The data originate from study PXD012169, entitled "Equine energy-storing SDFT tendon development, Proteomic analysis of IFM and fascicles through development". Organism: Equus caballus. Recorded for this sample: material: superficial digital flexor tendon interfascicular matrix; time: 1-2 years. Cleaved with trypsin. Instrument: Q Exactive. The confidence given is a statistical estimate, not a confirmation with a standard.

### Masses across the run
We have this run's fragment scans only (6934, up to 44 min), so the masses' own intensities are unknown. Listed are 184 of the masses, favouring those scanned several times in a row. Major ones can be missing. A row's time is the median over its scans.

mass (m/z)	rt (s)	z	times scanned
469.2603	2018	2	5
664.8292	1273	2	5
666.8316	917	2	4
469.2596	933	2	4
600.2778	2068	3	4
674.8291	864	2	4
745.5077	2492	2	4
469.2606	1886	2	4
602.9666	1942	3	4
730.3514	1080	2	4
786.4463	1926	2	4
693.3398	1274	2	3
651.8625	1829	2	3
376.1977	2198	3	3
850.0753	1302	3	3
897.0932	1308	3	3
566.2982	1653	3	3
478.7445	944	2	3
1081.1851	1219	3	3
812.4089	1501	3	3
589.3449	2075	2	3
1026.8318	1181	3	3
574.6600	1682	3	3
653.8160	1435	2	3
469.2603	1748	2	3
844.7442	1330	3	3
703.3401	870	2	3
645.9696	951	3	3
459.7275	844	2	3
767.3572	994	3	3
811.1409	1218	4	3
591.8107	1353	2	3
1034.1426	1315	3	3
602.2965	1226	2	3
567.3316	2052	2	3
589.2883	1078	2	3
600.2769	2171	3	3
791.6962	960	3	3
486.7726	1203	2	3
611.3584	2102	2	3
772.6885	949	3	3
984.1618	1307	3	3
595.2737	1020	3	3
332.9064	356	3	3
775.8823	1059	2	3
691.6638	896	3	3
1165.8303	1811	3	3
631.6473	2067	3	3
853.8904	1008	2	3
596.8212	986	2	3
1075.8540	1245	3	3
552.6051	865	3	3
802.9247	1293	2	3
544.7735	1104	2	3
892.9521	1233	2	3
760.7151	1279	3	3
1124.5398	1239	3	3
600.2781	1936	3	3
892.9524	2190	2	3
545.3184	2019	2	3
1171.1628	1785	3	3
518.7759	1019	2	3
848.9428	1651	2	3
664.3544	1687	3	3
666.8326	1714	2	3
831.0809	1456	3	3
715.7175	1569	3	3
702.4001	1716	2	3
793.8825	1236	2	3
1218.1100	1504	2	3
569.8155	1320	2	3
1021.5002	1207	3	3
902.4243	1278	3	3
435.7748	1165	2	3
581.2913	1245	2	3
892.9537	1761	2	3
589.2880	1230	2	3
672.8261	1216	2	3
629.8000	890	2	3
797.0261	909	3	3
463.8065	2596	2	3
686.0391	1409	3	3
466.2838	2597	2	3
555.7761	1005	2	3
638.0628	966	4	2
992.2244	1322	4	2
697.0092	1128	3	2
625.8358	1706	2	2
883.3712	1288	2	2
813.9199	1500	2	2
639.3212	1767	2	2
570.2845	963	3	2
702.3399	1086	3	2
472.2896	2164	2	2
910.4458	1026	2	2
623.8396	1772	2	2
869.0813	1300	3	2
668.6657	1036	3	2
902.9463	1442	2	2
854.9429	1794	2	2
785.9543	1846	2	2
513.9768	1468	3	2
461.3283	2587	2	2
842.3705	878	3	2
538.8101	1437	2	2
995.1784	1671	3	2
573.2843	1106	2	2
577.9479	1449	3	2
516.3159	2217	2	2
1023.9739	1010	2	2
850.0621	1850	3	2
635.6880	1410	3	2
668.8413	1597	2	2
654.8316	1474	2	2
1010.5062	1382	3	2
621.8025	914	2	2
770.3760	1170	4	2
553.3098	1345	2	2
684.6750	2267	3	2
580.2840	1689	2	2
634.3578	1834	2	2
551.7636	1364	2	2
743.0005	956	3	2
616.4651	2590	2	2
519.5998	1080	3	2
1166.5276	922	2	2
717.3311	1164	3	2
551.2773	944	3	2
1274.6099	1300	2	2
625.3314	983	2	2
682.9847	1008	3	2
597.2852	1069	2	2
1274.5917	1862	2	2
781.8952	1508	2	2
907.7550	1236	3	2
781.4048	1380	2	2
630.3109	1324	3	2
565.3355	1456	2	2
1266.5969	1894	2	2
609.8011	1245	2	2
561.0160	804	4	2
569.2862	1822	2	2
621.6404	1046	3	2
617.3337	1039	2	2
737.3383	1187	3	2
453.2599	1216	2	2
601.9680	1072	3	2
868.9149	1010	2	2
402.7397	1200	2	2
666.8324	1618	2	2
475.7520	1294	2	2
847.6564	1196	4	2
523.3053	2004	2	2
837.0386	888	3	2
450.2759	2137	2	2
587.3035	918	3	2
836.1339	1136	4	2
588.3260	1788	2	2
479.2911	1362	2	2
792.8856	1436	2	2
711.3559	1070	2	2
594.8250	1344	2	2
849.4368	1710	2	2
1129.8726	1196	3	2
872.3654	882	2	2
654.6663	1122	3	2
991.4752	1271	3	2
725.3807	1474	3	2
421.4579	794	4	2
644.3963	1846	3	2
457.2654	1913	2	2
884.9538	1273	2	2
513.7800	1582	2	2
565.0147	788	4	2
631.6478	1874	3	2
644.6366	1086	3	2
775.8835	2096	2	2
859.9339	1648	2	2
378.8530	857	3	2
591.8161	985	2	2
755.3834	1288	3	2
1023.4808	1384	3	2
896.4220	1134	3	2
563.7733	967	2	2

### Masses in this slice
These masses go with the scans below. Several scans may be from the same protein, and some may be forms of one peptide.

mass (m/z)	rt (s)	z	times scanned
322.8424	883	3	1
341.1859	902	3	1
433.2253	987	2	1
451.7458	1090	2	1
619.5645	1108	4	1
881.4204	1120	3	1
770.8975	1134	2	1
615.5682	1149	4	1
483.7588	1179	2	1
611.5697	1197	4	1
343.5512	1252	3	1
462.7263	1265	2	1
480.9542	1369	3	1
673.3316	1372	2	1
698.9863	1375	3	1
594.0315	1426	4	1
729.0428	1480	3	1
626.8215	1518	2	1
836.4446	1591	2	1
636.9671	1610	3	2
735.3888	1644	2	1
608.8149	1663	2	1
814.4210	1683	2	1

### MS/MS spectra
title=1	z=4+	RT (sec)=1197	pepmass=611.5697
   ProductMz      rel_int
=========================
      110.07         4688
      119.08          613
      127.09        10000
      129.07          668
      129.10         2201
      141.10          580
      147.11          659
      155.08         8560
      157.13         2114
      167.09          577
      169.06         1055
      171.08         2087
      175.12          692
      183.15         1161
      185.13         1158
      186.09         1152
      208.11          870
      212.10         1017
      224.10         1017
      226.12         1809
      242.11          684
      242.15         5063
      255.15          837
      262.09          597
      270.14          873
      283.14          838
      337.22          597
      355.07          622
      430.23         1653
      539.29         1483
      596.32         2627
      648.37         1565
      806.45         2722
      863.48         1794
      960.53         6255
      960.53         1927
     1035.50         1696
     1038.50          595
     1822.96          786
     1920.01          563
What each peak is: {"y1": 175.12, "y5": 539.29, "y6": 596.32, "y8": 806.45, "y9": 863.48, "y10": 960.53, "y19": 1822.96, "y20": 1920.01, "b2": 155.08, "b3": 226.12, "b4": 283.14, "y2-17": 255.15, "b3-18": 208.11, "a2": 127.09, "int(AG)": 129.07, "int(P(+15.99)G)": 171.08, "int(GPS-18)": 224.10, "int(GPS)": 242.11, "H immonium": 110.07}
Candidate peptides:
1) GPAGPSGPPGKDGTLGHPGPIGPP(+15.99)GPR (confidence 0.35)

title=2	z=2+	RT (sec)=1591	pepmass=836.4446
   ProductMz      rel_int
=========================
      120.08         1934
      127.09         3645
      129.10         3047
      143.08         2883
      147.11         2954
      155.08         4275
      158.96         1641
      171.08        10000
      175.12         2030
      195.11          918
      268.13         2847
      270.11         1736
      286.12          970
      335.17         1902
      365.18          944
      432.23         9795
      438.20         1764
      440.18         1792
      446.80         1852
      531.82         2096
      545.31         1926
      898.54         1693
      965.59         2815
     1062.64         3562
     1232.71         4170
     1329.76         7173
What each peak is: {"y1": 147.11, "y3": 335.17, "y4": 432.23, "y5": 545.31, "y9": 965.59, "y10": 1062.64, "y10^2+": 531.82, "y12": 1232.71, "y13": 1329.76, "b5": 440.18, "y1-18": 129.10, "int(GP-28)": 127.09, "int(P(+15.99)G-28)": 143.08, "int(GP)": 155.08, "int(P(+15.99)G)": 171.08, "int(PP)": 195.11, "int(P(+15.99)GP)": 268.13, "int(PGM)": 286.12, "int(PP(+15.99)GP)": 365.18, "int(P(+15.99)GPP(+15.99)G)": 438.20}
Candidate peptides:
1) GDP(+15.99)GPP(+15.99)GPPPIILPGMK (confidence 0.65)

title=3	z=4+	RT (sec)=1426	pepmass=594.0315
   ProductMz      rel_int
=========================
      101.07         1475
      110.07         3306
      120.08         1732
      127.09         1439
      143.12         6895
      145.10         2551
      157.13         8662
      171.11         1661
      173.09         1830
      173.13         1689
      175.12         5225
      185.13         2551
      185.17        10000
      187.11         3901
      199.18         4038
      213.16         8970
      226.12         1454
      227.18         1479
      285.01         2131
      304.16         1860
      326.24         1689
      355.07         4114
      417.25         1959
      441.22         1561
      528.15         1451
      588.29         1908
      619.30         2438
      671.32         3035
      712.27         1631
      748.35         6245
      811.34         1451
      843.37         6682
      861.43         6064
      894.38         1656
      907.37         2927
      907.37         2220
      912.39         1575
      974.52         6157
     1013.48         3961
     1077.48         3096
What each peak is: {"y1": 175.12, "y2": 304.16, "y3": 441.22, "y4": 588.29, "y7": 907.37, "y9": 1077.48, "b2": 185.13, "b6": 712.27, "b7": 811.34, "b8": 912.39, "y5-64": 671.32, "y7-64": 843.37, "y9-64": 1013.48, "b8-18": 894.38, "a2": 157.13, "int(C(+57.02)N(+0.98)HD)": 528.15, "H immonium": 110.07, "F immonium": 120.08}
Candidate peptides:
1) ALC(+57.02)N(+0.98)HDVTVTAIGIGDM(+15.99)FHER (confidence 0.95)

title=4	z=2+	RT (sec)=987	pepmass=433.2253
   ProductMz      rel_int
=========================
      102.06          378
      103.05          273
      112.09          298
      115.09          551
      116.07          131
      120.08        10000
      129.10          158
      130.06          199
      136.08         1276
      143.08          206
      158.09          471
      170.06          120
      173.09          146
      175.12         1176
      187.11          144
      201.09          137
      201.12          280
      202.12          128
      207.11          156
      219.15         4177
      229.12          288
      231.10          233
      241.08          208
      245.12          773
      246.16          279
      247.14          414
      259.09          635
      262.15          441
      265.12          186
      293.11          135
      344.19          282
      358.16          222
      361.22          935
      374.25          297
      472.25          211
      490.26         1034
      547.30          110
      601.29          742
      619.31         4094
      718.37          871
What each peak is: {"y1": 175.12, "y2": 262.15, "y3": 361.22, "y4": 490.26, "y5": 619.31, "y6": 718.37, "b2": 247.14, "y1-17": 158.09, "y2-17": 245.12, "y3-17": 344.19, "y4-18": 472.25, "y5-18": 601.29, "a2": 219.15, "int(VS)": 187.11, "int(VE-28)": 201.12, "int(VE)": 229.12, "int(EE-28)": 231.10, "int(EE-18)": 241.08, "int(EE)": 259.09, "int(VEE)": 358.16, "E immonium": 102.06, "R-17 immonium": 112.09, "F immonium": 120.08}
Candidate peptides:
1) FVEEVSR (confidence 0.99)

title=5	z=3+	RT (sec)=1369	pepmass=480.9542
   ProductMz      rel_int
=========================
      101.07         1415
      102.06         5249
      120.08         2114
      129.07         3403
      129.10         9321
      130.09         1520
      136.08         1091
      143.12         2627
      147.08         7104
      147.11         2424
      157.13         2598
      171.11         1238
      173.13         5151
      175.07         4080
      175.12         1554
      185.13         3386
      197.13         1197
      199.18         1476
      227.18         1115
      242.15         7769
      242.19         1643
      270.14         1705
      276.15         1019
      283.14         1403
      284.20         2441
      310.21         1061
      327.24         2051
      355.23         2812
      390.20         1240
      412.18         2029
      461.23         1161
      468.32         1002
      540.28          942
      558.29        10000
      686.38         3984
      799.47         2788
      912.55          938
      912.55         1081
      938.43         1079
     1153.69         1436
What each peak is: {"y1": 147.11, "y2": 276.15, "y3": 390.20, "y4": 461.23, "y5": 558.29, "y6": 686.38, "y7": 799.47, "y8": 912.55, "y11": 1153.69, "b2": 175.07, "y1-18": 129.10, "y1-17": 130.09, "y5-18": 540.28, "b3-18": 270.14, "a2": 147.08, "int(IAG)": 242.15, "int(PAN)": 283.14, "int(GLL)": 284.20, "int(IAGL)": 355.23, "int(PANE)": 412.18, "E immonium": 102.06}
Candidate peptides:
1) SSIAGLLLKPANEK (confidence 0.99)

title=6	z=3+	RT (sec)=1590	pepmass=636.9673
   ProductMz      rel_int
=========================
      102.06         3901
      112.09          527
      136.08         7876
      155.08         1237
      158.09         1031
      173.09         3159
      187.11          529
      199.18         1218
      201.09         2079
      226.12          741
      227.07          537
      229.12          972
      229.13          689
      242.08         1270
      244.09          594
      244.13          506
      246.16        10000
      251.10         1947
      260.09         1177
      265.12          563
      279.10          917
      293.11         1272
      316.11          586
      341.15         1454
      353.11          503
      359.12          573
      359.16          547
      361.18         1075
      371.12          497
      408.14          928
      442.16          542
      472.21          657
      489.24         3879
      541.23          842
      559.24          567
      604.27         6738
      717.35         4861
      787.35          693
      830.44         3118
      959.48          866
What each peak is: {"y2": 246.16, "y3": 361.18, "y4": 489.24, "y5": 604.27, "y6": 717.35, "y7": 830.44, "y8": 959.48, "b2": 201.09, "b3": 316.11, "b6": 559.24, "b8": 787.35, "y1-17": 158.09, "y2-17": 229.13, "y4-17": 472.21, "b5-18": 442.16, "b6-18": 541.23, "a2": 173.09, "int(SV)": 187.11, "int(GSV-18)": 226.12, "int(ID)": 229.12, "int(DGS-18)": 242.08, "int(DQ)": 244.09, "int(GSV)": 244.13, "int(DY-28)": 251.10, "int(DGS)": 260.09, "int(YE-28)": 265.12, "int(DY)": 279.10, "int(YE)": 293.11, "int(DQD)": 359.12, "int(DGSV)": 359.16, "int(DYE)": 408.14, "E immonium": 102.06, "R-17 immonium": 112.09, "Y immonium": 136.08}
Candidate peptides:
1) AEDGSVIDYELIDQDAR (confidence 0.99)

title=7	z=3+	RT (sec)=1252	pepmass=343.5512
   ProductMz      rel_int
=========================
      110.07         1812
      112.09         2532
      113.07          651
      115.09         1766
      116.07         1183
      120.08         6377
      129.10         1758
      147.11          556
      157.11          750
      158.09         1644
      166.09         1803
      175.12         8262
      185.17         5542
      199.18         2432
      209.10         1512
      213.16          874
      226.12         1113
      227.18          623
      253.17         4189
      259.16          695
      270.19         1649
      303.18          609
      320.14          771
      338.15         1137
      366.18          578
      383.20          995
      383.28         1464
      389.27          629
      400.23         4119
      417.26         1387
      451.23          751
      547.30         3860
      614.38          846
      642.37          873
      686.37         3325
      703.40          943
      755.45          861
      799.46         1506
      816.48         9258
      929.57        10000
What each peak is: {"y1": 175.12, "y2": 303.18, "y3": 400.23, "y4": 547.30, "y5": 703.40, "y6": 816.48, "y7": 929.57, "b2": 213.16, "y1-18": 157.11, "y1-17": 158.09, "y3-17": 383.20, "y5-17": 686.37, "y6-17": 799.46, "a2": 185.17, "int(LL-28)": 199.18, "int(PQ)": 226.12, "int(LL)": 227.18, "int(LR)": 270.19, "int(LLR)": 383.28, "int(LRF)": 417.26, "R-17 immonium": 112.09, "F immonium": 120.08}
Candidate peptides:
1) VLLRFPQR (confidence 0.99)

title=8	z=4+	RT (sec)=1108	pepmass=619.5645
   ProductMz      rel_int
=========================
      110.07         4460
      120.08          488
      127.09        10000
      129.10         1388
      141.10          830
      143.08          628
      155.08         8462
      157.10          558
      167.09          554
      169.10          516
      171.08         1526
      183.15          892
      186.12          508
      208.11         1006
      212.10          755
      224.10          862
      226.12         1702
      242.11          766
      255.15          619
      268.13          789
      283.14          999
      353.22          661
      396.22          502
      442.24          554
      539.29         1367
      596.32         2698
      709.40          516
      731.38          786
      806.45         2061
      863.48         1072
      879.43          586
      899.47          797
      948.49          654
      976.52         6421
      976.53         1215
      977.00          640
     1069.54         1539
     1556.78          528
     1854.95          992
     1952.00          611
What each peak is: {"y4": 442.24, "y5": 539.29, "y6": 596.32, "y7": 709.40, "y8": 806.45, "y9": 863.48, "y10": 976.52, "y16": 1556.78, "y19": 1854.95, "y20": 1952.00, "b2": 155.08, "b3": 226.12, "b4": 283.14, "y2-17": 255.15, "b3-18": 208.11, "a2": 127.09, "int(PA-28)": 141.10, "int(P(+15.99)G-28)": 143.08, "int(PA)": 169.10, "int(P(+15.99)G)": 171.08, "int(GK)": 186.12, "int(GPS-18)": 224.10, "int(GPS)": 242.11, "int(GPP(+15.99))": 268.13, "int(PP(+15.99)GK)": 396.22, "H immonium": 110.07}
Candidate peptides:
1) GPAGPSGPP(+15.99)GKDGTLGHP(+15.99)GPIGPP(+15.99)GPR (confidence 0.65)

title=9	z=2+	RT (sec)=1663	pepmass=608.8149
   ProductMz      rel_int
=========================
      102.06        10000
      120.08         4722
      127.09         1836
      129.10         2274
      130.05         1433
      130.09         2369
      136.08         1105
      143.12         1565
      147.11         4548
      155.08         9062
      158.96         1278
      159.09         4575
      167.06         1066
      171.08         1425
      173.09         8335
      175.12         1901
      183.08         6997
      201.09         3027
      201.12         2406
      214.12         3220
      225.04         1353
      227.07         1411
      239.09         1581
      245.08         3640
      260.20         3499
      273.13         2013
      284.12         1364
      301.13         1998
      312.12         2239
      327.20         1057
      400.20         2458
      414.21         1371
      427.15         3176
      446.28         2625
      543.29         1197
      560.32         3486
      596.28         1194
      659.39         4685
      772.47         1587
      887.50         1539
What each peak is: {"y1": 147.11, "y2": 260.20, "y3": 446.28, "y4": 560.32, "y5": 659.39, "y6": 772.47, "y7": 887.50, "b2": 201.09, "y1-18": 129.10, "y1-17": 130.09, "y4-17": 543.29, "b2-18": 183.08, "b3-18": 312.12, "b4-18": 427.15, "a1": 102.06, "a2": 173.09, "int(VN)": 214.12, "int(ED-18)": 227.07, "int(ED)": 245.08, "int(NW-28)": 273.13, "int(NW)": 301.13, "int(IVN)": 327.20, "int(VNW)": 400.20, "int(NWL)": 414.21, "W immonium": 159.09}
Candidate peptides:
1) EAEDIVNWLK (confidence 0.99)

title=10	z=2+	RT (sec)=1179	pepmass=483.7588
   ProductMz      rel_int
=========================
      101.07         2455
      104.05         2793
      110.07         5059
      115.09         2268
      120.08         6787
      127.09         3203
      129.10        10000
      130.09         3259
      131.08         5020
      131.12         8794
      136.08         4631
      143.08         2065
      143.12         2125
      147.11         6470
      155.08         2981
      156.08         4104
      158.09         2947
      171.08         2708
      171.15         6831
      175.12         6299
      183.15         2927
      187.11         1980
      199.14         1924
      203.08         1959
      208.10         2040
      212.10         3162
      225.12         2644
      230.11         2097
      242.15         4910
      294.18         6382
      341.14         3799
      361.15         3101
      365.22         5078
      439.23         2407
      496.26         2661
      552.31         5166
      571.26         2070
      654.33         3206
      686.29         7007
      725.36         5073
What each peak is: {"y1": 147.11, "y2": 294.18, "y3": 365.22, "y4": 496.26, "y6": 654.33, "y7": 725.36, "b2": 242.15, "y1-18": 129.10, "y1-17": 130.09, "b2-17": 225.12, "int(ASA-18)": 212.10, "int(ASA)": 230.11, "int(ASAM)": 361.15, "Q immonium": 101.07, "M immonium": 104.05, "F immonium": 120.08}
Candidate peptides:
1) IQASAMAFK (confidence 0.99)

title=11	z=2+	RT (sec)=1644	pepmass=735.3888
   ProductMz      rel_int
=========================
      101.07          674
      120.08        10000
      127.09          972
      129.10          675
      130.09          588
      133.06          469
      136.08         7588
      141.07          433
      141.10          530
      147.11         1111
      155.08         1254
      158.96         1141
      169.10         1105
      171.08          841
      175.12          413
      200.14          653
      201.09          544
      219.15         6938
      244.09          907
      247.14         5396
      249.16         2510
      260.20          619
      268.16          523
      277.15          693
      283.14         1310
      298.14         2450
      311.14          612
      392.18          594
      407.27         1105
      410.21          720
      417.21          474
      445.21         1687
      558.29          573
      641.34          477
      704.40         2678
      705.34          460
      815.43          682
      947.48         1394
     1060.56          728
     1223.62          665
What each peak is: {"y1": 147.11, "y2": 260.20, "y3": 407.27, "y6": 704.40, "y8": 947.48, "y9": 1060.56, "y10": 1223.62, "b2": 247.14, "b3": 410.21, "y1-18": 129.10, "y1-17": 130.09, "y7-17": 815.43, "a2": 219.15, "int(PA-28)": 141.10, "int(PA)": 169.10, "int(AE)": 201.09, "int(DQ)": 244.09, "int(YI-28)": 249.16, "int(YI)": 277.15, "int(FY-28)": 283.14, "int(PAE)": 298.14, "int(FY)": 311.14, "int(YID)": 392.18, "int(PAEF)": 445.21, "int(PAEFI)": 558.29, "Q immonium": 101.07, "F immonium": 120.08, "Y immonium": 136.08}
Candidate peptides:
1) VFYIDQPAEFIK (confidence 0.99)

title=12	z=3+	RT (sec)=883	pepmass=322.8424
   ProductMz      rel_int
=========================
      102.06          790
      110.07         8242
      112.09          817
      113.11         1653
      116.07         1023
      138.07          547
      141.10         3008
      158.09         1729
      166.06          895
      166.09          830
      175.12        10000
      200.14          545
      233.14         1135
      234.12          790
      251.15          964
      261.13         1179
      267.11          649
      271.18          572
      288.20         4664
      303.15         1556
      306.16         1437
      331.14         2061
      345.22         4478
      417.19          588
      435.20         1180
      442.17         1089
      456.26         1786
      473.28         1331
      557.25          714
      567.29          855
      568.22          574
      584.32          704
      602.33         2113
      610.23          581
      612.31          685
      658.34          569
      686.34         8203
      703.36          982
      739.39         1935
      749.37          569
What each peak is: {"y1": 175.12, "y2": 288.20, "y3": 345.22, "y4": 473.28, "y5": 602.33, "y6": 739.39, "y1-17": 158.09, "y2-17": 271.18, "y4-17": 456.26, "y5-18": 584.32, "a2": 200.14, "int(LH)": 251.15, "int(HE)": 267.11, "E immonium": 102.06, "H immonium": 110.07, "R-17 immonium": 112.09}
Candidate peptides:
1) NLHEQGLR (confidence 0.99)

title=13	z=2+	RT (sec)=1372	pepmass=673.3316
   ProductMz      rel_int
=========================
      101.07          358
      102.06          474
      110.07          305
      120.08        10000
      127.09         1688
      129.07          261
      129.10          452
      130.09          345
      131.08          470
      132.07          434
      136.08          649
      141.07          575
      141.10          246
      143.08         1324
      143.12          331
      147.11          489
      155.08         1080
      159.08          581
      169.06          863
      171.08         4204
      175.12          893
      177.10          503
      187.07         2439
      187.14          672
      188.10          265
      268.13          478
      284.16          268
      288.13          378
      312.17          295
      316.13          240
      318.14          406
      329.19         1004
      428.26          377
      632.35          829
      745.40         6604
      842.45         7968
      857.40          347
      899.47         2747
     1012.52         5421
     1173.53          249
What each peak is: {"y1": 175.12, "y3": 329.19, "y4": 428.26, "y6": 632.35, "y7": 745.40, "y8": 842.45, "y9": 899.47, "b2": 187.07, "y3-17": 312.17, "b2-18": 169.06, "a1": 102.06, "a2": 159.08, "int(PG-28)": 127.09, "int(P(+15.99)G-28)": 143.08, "int(PG)": 155.08, "int(P(+15.99)G)": 171.08, "int(GPP(+15.99))": 268.13, "int(GYP)": 318.14, "F immonium": 120.08, "Y immonium": 136.08}
Candidate peptides:
1) EGYPGPP(+15.99)GFVGPR (confidence 0.75)

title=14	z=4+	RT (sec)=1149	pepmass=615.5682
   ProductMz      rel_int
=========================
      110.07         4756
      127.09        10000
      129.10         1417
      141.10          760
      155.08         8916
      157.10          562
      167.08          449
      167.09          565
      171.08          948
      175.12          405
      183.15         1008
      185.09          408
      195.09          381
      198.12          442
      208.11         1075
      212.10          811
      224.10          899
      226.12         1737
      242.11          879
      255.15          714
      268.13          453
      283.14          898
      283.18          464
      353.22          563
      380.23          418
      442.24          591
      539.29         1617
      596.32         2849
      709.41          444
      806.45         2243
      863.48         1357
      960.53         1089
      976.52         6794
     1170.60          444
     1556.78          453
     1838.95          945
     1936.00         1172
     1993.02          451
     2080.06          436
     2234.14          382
What each peak is: {"y1": 175.12, "y4": 442.24, "y5": 539.29, "y6": 596.32, "y7": 709.41, "y8": 806.45, "y9": 863.48, "y10": 976.52, "y12": 1170.60, "y16": 1556.78, "y19": 1838.95, "y20": 1936.00, "y21": 1993.02, "y22": 2080.06, "y24": 2234.14, "b2": 155.08, "b3": 226.12, "b4": 283.14, "y2-17": 255.15, "b3-18": 208.11, "a2": 127.09, "a3": 198.12, "int(PS-28)": 157.10, "int(PS-18)": 167.08, "int(GH-28)": 167.09, "int(P(+15.99)G)": 171.08, "int(PS)": 185.09, "int(GH)": 195.09, "int(GPS-18)": 224.10, "int(GPS)": 242.11, "int(P(+15.99)GP)": 268.13, "int(PGK)": 283.18, "int(PPGK)": 380.23, "H immonium": 110.07}
Candidate peptides:
1) GPAGPSGPPGKDGTLGHP(+15.99)GPIGPP(+15.99)GPR (confidence 0.70)

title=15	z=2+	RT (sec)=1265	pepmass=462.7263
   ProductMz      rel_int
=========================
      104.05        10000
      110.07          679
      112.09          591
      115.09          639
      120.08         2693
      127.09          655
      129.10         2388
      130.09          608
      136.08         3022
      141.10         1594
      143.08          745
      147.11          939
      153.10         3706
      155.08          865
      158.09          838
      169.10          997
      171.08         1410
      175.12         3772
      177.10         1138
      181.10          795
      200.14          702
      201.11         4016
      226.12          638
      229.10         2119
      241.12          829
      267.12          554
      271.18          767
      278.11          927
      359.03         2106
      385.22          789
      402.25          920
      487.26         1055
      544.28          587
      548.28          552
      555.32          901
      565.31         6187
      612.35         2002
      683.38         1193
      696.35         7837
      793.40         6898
What each peak is: {"y1": 175.12, "y3": 402.25, "y4": 565.31, "y5": 696.35, "y6": 793.40, "b2": 229.10, "y1-17": 158.09, "y2-17": 271.18, "y3-17": 385.22, "y4-17": 548.28, "a2": 201.11, "int(YN)": 278.11, "M immonium": 104.05, "R-17 immonium": 112.09, "Y immonium": 136.08}
Candidate peptides:
1) MPMYNLR (confidence 0.99)

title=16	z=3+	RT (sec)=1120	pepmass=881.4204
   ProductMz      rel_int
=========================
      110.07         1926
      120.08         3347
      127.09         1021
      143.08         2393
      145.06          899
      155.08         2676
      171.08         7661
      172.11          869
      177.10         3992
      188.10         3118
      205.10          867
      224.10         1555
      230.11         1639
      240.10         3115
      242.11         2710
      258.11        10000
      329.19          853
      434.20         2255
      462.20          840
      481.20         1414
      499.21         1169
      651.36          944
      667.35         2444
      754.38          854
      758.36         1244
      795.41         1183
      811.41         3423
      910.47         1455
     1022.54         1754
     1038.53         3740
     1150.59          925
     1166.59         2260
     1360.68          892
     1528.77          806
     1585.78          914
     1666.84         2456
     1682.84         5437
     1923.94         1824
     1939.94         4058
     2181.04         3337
What each peak is: {"y3": 329.19, "y7": 667.35, "y8": 754.38, "y9": 811.41, "y10": 910.47, "y12": 1038.53, "y13": 1166.59, "y15": 1360.68, "y17": 1528.77, "y18": 1585.78, "y19": 1682.84, "y22": 1939.94, "y25": 2181.04, "b2": 205.10, "b5": 462.20, "a2": 177.10, "a5": 434.20, "int(PG-28)": 127.09, "int(P(+15.99)G-28)": 143.08, "int(GS)": 145.06, "int(PG)": 155.08, "int(P(+15.99)G)": 171.08, "int(GSP-18)": 224.10, "int(P(+15.99)GS-18)": 240.10, "int(GSP)": 242.11, "int(P(+15.99)GS)": 258.11, "int(P(+15.99)GSPGS)": 499.21, "H immonium": 110.07, "F immonium": 120.08}
Candidate peptides:
1) GFP(+15.99)GSPGSP(+15.99)GSPGPAGHQGAVGSP(+15.99)GPAGPR (confidence 0.20)
2) GFP(+15.99)GSP(+15.99)GSPGSPGPAGHQGAVGSP(+15.99)GPAGPR (confidence 0.15)
The peaks do not settle the modification site.

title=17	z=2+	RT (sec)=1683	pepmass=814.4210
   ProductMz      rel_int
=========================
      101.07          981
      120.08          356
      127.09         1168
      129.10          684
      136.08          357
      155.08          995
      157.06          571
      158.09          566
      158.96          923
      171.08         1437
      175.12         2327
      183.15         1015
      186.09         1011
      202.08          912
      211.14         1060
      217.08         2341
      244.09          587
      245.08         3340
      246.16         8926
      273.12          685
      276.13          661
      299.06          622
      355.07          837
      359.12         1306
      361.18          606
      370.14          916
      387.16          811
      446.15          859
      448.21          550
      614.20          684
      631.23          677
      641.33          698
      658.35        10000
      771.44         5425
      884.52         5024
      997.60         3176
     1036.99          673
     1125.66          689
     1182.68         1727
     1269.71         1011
What each peak is: {"y1": 175.12, "y2": 246.16, "y3": 361.18, "y4": 448.21, "y6": 658.35, "y7": 771.44, "y8": 884.52, "y9": 997.60, "y10": 1125.66, "y11": 1182.68, "y12": 1269.71, "b2": 245.08, "b3": 359.12, "b4": 446.15, "b6": 631.23, "y1-17": 158.09, "y6-17": 641.33, "b6-17": 614.20, "a2": 217.08, "int(LP-28)": 183.15, "int(GQ)": 186.09, "int(NS)": 202.08, "int(LP)": 211.14, "int(EN)": 244.09, "int(SGQ)": 273.12, "int(NSGQ)": 387.16, "Q immonium": 101.07}
Candidate peptides:
1) DENSGQLLLPLSDAR (confidence 0.99)

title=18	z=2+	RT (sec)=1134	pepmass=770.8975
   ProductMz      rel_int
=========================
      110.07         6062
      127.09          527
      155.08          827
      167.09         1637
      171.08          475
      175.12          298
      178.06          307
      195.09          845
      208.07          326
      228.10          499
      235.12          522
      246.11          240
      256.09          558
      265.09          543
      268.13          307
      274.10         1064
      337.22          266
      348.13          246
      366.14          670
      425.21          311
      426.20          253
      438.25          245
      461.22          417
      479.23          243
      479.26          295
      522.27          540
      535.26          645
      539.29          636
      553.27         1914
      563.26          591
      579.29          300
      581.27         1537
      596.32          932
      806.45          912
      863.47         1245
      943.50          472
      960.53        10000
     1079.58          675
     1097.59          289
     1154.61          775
What each peak is: {"y1": 175.12, "y5": 539.29, "y6": 596.32, "y8": 806.45, "y9": 863.47, "y10": 960.53, "y11": 1097.59, "y12": 1154.61, "b3": 274.10, "b6": 581.27, "y4-17": 425.21, "y5-17": 522.27, "y6-17": 579.29, "y10-17": 943.50, "b3-18": 256.09, "b5-18": 426.20, "b6-18": 563.26, "a3": 246.11, "a6": 553.27, "int(PG-28)": 127.09, "int(PG)": 155.08, "int(GH-28)": 167.09, "int(P(+15.99)G)": 171.08, "int(GH)": 195.09, "int(HP)": 235.12, "int(GPP(+15.99))": 268.13, "H immonium": 110.07}
Candidate peptides:
1) DGTLGHPGPIGPP(+15.99)GPR (confidence 0.65)

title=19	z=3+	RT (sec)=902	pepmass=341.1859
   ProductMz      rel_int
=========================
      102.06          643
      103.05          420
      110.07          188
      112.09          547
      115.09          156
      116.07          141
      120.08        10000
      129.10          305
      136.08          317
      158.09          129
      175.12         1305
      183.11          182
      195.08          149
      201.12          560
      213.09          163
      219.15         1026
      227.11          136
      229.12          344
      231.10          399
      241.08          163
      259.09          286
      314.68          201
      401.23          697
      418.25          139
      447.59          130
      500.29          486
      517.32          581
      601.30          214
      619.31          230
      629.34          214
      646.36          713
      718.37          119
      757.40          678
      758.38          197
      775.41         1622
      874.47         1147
Compared with scan 4, the neutral mass is about 156.10 Da heavier. Recurring here: that scan's y1. Shifted by that mass: that scan's y2 to 418.25 (y3 here), y3 to 517.32 (y4 here), y4 to 646.36 (y5 here), y5 to 775.41 (y6 here), y6 to 874.47 (y7 here).
What each peak is: {"y1": 175.12, "y3": 418.25, "y4": 517.32, "y5": 646.36, "y6": 775.41, "y7": 874.47, "y1-17": 158.09, "y3-17": 401.23, "y4-17": 500.29, "y5-17": 629.34, "y5-18^2+": 314.68, "y6-18": 757.40, "y6-17": 758.38, "a2": 219.15, "int(VE-28)": 201.12, "int(VE)": 229.12, "int(EE-28)": 231.10, "int(EE-18)": 241.08, "int(EE)": 259.09, "E immonium": 102.06, "R-17 immonium": 112.09, "F immonium": 120.08}
Candidate peptides:
1) FVEEVSRR (confidence 0.99)

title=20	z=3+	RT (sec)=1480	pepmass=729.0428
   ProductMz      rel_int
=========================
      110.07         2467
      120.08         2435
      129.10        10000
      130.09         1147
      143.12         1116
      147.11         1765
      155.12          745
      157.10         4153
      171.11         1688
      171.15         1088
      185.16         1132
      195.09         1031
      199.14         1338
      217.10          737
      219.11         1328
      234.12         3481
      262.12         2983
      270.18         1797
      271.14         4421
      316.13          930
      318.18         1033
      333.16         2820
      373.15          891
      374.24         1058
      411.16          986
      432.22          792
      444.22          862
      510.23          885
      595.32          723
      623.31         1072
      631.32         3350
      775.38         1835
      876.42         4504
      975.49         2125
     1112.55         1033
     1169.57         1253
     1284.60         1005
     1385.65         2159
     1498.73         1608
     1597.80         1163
What each peak is: {"y1": 147.11, "y4": 374.24, "y6": 631.32, "y8": 775.38, "y9": 876.42, "y10": 975.49, "y11": 1112.55, "y12": 1169.57, "y13": 1284.60, "y14": 1385.65, "y15": 1498.73, "y16": 1597.80, "b2": 157.10, "b3": 271.14, "y1-17": 130.09, "a2": 129.10, "int(AV-28)": 143.12, "int(AV)": 171.11, "int(VV-28)": 171.15, "int(GH)": 195.09, "int(VV)": 199.14, "int(FA)": 219.11, "int(NF-28)": 234.12, "int(NF)": 262.12, "int(AVV)": 270.18, "int(FAV)": 318.18, "int(NFA)": 333.16, "int(TDGH)": 411.16, "int(VNFA)": 432.22, "H immonium": 110.07, "F immonium": 120.08}
Candidate peptides:
1) GVNFAVVITDGHVTGSPC(+57.02)GGIK (confidence 0.99)

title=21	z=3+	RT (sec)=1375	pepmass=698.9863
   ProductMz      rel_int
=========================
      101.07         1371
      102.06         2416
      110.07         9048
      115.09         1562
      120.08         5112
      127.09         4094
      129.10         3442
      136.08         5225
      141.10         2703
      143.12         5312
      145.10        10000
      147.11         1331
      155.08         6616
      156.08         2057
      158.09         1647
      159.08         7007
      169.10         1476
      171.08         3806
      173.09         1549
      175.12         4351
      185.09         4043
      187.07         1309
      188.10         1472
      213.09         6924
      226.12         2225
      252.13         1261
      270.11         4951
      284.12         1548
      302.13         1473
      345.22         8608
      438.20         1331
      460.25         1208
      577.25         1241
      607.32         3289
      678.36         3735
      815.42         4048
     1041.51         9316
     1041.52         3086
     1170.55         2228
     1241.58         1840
What each peak is: {"y1": 175.12, "y3": 345.22, "y4": 460.25, "y5": 607.32, "y6": 678.36, "y7": 815.42, "y9": 1041.51, "y10": 1170.55, "y11": 1241.58, "b2": 187.07, "b3": 284.12, "y1-17": 158.09, "a2": 159.08, "int(GP-28)": 127.09, "int(AP-28)": 141.10, "int(AT-28)": 145.10, "int(GP)": 155.08, "int(AP)": 169.10, "int(AT)": 173.09, "int(PD-28)": 185.09, "int(PD)": 213.09, "int(GPA)": 226.12, "int(PDG)": 270.11, "int(ATE)": 302.13, "int(PDGPA)": 438.20, "E immonium": 102.06, "H immonium": 110.07, "F immonium": 120.08}
Candidate peptides:
1) DAPDGPATEAEPEHAFDGLR (confidence 0.99)

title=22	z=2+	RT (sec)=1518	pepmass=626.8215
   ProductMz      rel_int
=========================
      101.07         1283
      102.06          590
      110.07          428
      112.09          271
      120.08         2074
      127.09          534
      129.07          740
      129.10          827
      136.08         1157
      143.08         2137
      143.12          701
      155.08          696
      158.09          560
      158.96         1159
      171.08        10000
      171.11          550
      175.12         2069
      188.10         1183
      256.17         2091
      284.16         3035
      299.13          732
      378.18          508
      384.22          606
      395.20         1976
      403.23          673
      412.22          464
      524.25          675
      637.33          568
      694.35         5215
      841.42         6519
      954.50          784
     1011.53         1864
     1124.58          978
What each peak is: {"y1": 175.12, "y3": 395.20, "y4": 524.25, "y5": 637.33, "y6": 694.35, "y7": 841.42, "y8": 954.50, "y9": 1011.53, "y10": 1124.58, "b2": 129.07, "b4": 299.13, "b5": 412.22, "y1-17": 158.09, "y3-17": 378.18, "a2": 101.07, "a5": 384.22, "int(P(+15.99)G-28)": 143.08, "int(GI-28)": 143.12, "int(P(+15.99)G)": 171.08, "int(GI)": 171.11, "int(P(+15.99)GI)": 284.16, "E immonium": 102.06, "R-17 immonium": 112.09, "F immonium": 120.08, "Y immonium": 136.08}
Candidate peptides:
1) GAP(+15.99)GIFGLEGYR (confidence 0.90)

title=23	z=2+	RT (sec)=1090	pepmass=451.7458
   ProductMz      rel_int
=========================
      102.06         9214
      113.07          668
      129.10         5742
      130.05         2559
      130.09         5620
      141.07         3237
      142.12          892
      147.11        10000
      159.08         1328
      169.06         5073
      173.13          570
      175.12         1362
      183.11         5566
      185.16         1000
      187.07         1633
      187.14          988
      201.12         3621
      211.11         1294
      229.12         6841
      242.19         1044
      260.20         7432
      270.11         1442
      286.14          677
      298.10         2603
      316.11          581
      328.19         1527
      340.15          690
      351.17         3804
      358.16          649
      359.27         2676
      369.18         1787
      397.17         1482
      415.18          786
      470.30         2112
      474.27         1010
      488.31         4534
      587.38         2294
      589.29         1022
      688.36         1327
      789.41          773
What each peak is: {"y1": 147.11, "y2": 260.20, "y3": 359.27, "y4": 488.31, "y5": 587.38, "b2": 187.07, "b3": 316.11, "b4": 415.18, "y1-18": 129.10, "y1-17": 130.09, "y2-18": 242.19, "y4-18": 470.30, "b2-18": 169.06, "b3-18": 298.10, "b4-18": 397.17, "a1": 102.06, "a2": 159.08, "int(EV-28)": 201.12, "int(EV-18)": 211.11, "int(EV)": 229.12, "int(GEV)": 286.14, "int(VEV)": 328.19, "int(EVE-18)": 340.15, "int(EVE)": 358.16}
Candidate peptides:
1) EGEVEVLK (confidence 0.99)

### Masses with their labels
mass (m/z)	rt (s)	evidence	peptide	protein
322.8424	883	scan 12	NLHEQGLR	COL6A2
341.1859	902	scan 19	FVEEVSRR	COL6A2
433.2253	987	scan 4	FVEEVSR	COL6A2
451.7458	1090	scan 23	EGEVEVLK	CAVIN1
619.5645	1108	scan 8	GPAGPSGPP(+15.99)GKDGTLGHP(+15.99)GPIGPP(+15.99)GPR (uncertain)	COL3A1, if the peptide is right
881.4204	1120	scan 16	GFP(+15.99)GSPGSP(+15.99)GSPGPAGHQGAVGSP(+15.99)GPAGPR (only a guess)	COL3A1, if the peptide is right
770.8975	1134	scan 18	DGTLGHPGPIGPP(+15.99)GPR (uncertain)	COL3A1, if the peptide is right
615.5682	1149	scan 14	GPAGPSGPPGKDGTLGHP(+15.99)GPIGPP(+15.99)GPR (uncertain)	COL3A1, if the peptide is right
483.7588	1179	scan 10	IQASAMAFK	TAGLN2
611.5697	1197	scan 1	GPAGPSGPPGKDGTLGHPGPIGPP(+15.99)GPR (only a guess)	COL3A1, if the peptide is right
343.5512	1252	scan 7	VLLRFPQR	LOX
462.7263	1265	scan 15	MPMYNLR	LOX
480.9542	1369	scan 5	SSIAGLLLKPANEK	PLEC
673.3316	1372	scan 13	EGYPGPP(+15.99)GFVGPR (uncertain)	COL4A2, if the peptide is right
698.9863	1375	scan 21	DAPDGPATEAEPEHAFDGLR	PLEC
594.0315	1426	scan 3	ALC(+57.02)N(+0.98)HDVTVTAIGIGDM(+15.99)FHER	COL6A2
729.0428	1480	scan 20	GVNFAVVITDGHVTGSPC(+57.02)GGIK	COL6A2
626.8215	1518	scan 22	GAP(+15.99)GIFGLEGYR	COL4A2
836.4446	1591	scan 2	GDP(+15.99)GPP(+15.99)GPPPIILPGMK (uncertain)	COL4A2, if the peptide is right
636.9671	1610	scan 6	AEDGSVIDYELIDQDAR	ANXA2
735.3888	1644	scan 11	VFYIDQPAEFIK	CDH13
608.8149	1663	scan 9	EAEDIVNWLK	P4HB
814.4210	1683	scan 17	DENSGQLLLPLSDAR	PLEC

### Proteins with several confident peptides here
- Scans 3, 4, 12, 19 and 20: 5 peptides of Collagen alpha-2(VI) chain (COL6A2, A0A9L0T114). These scans cover residues 148-169, 190-197, 741-761 and 850-857 of its 1014 residues.
- Scans 5, 17 and 21: 3 peptides of Plectin (PLEC, A0A9L0RSR0). These scans cover residues 2861-2880, 2926-2939 and 4097-4111 of its 4777 residues.
- Scans 7 and 15: 2 peptides of Lysyl oxidase homolog (LOX, A0A9L0SQ19). These scans cover residues 231-237 and 261-268 of its 417 residues.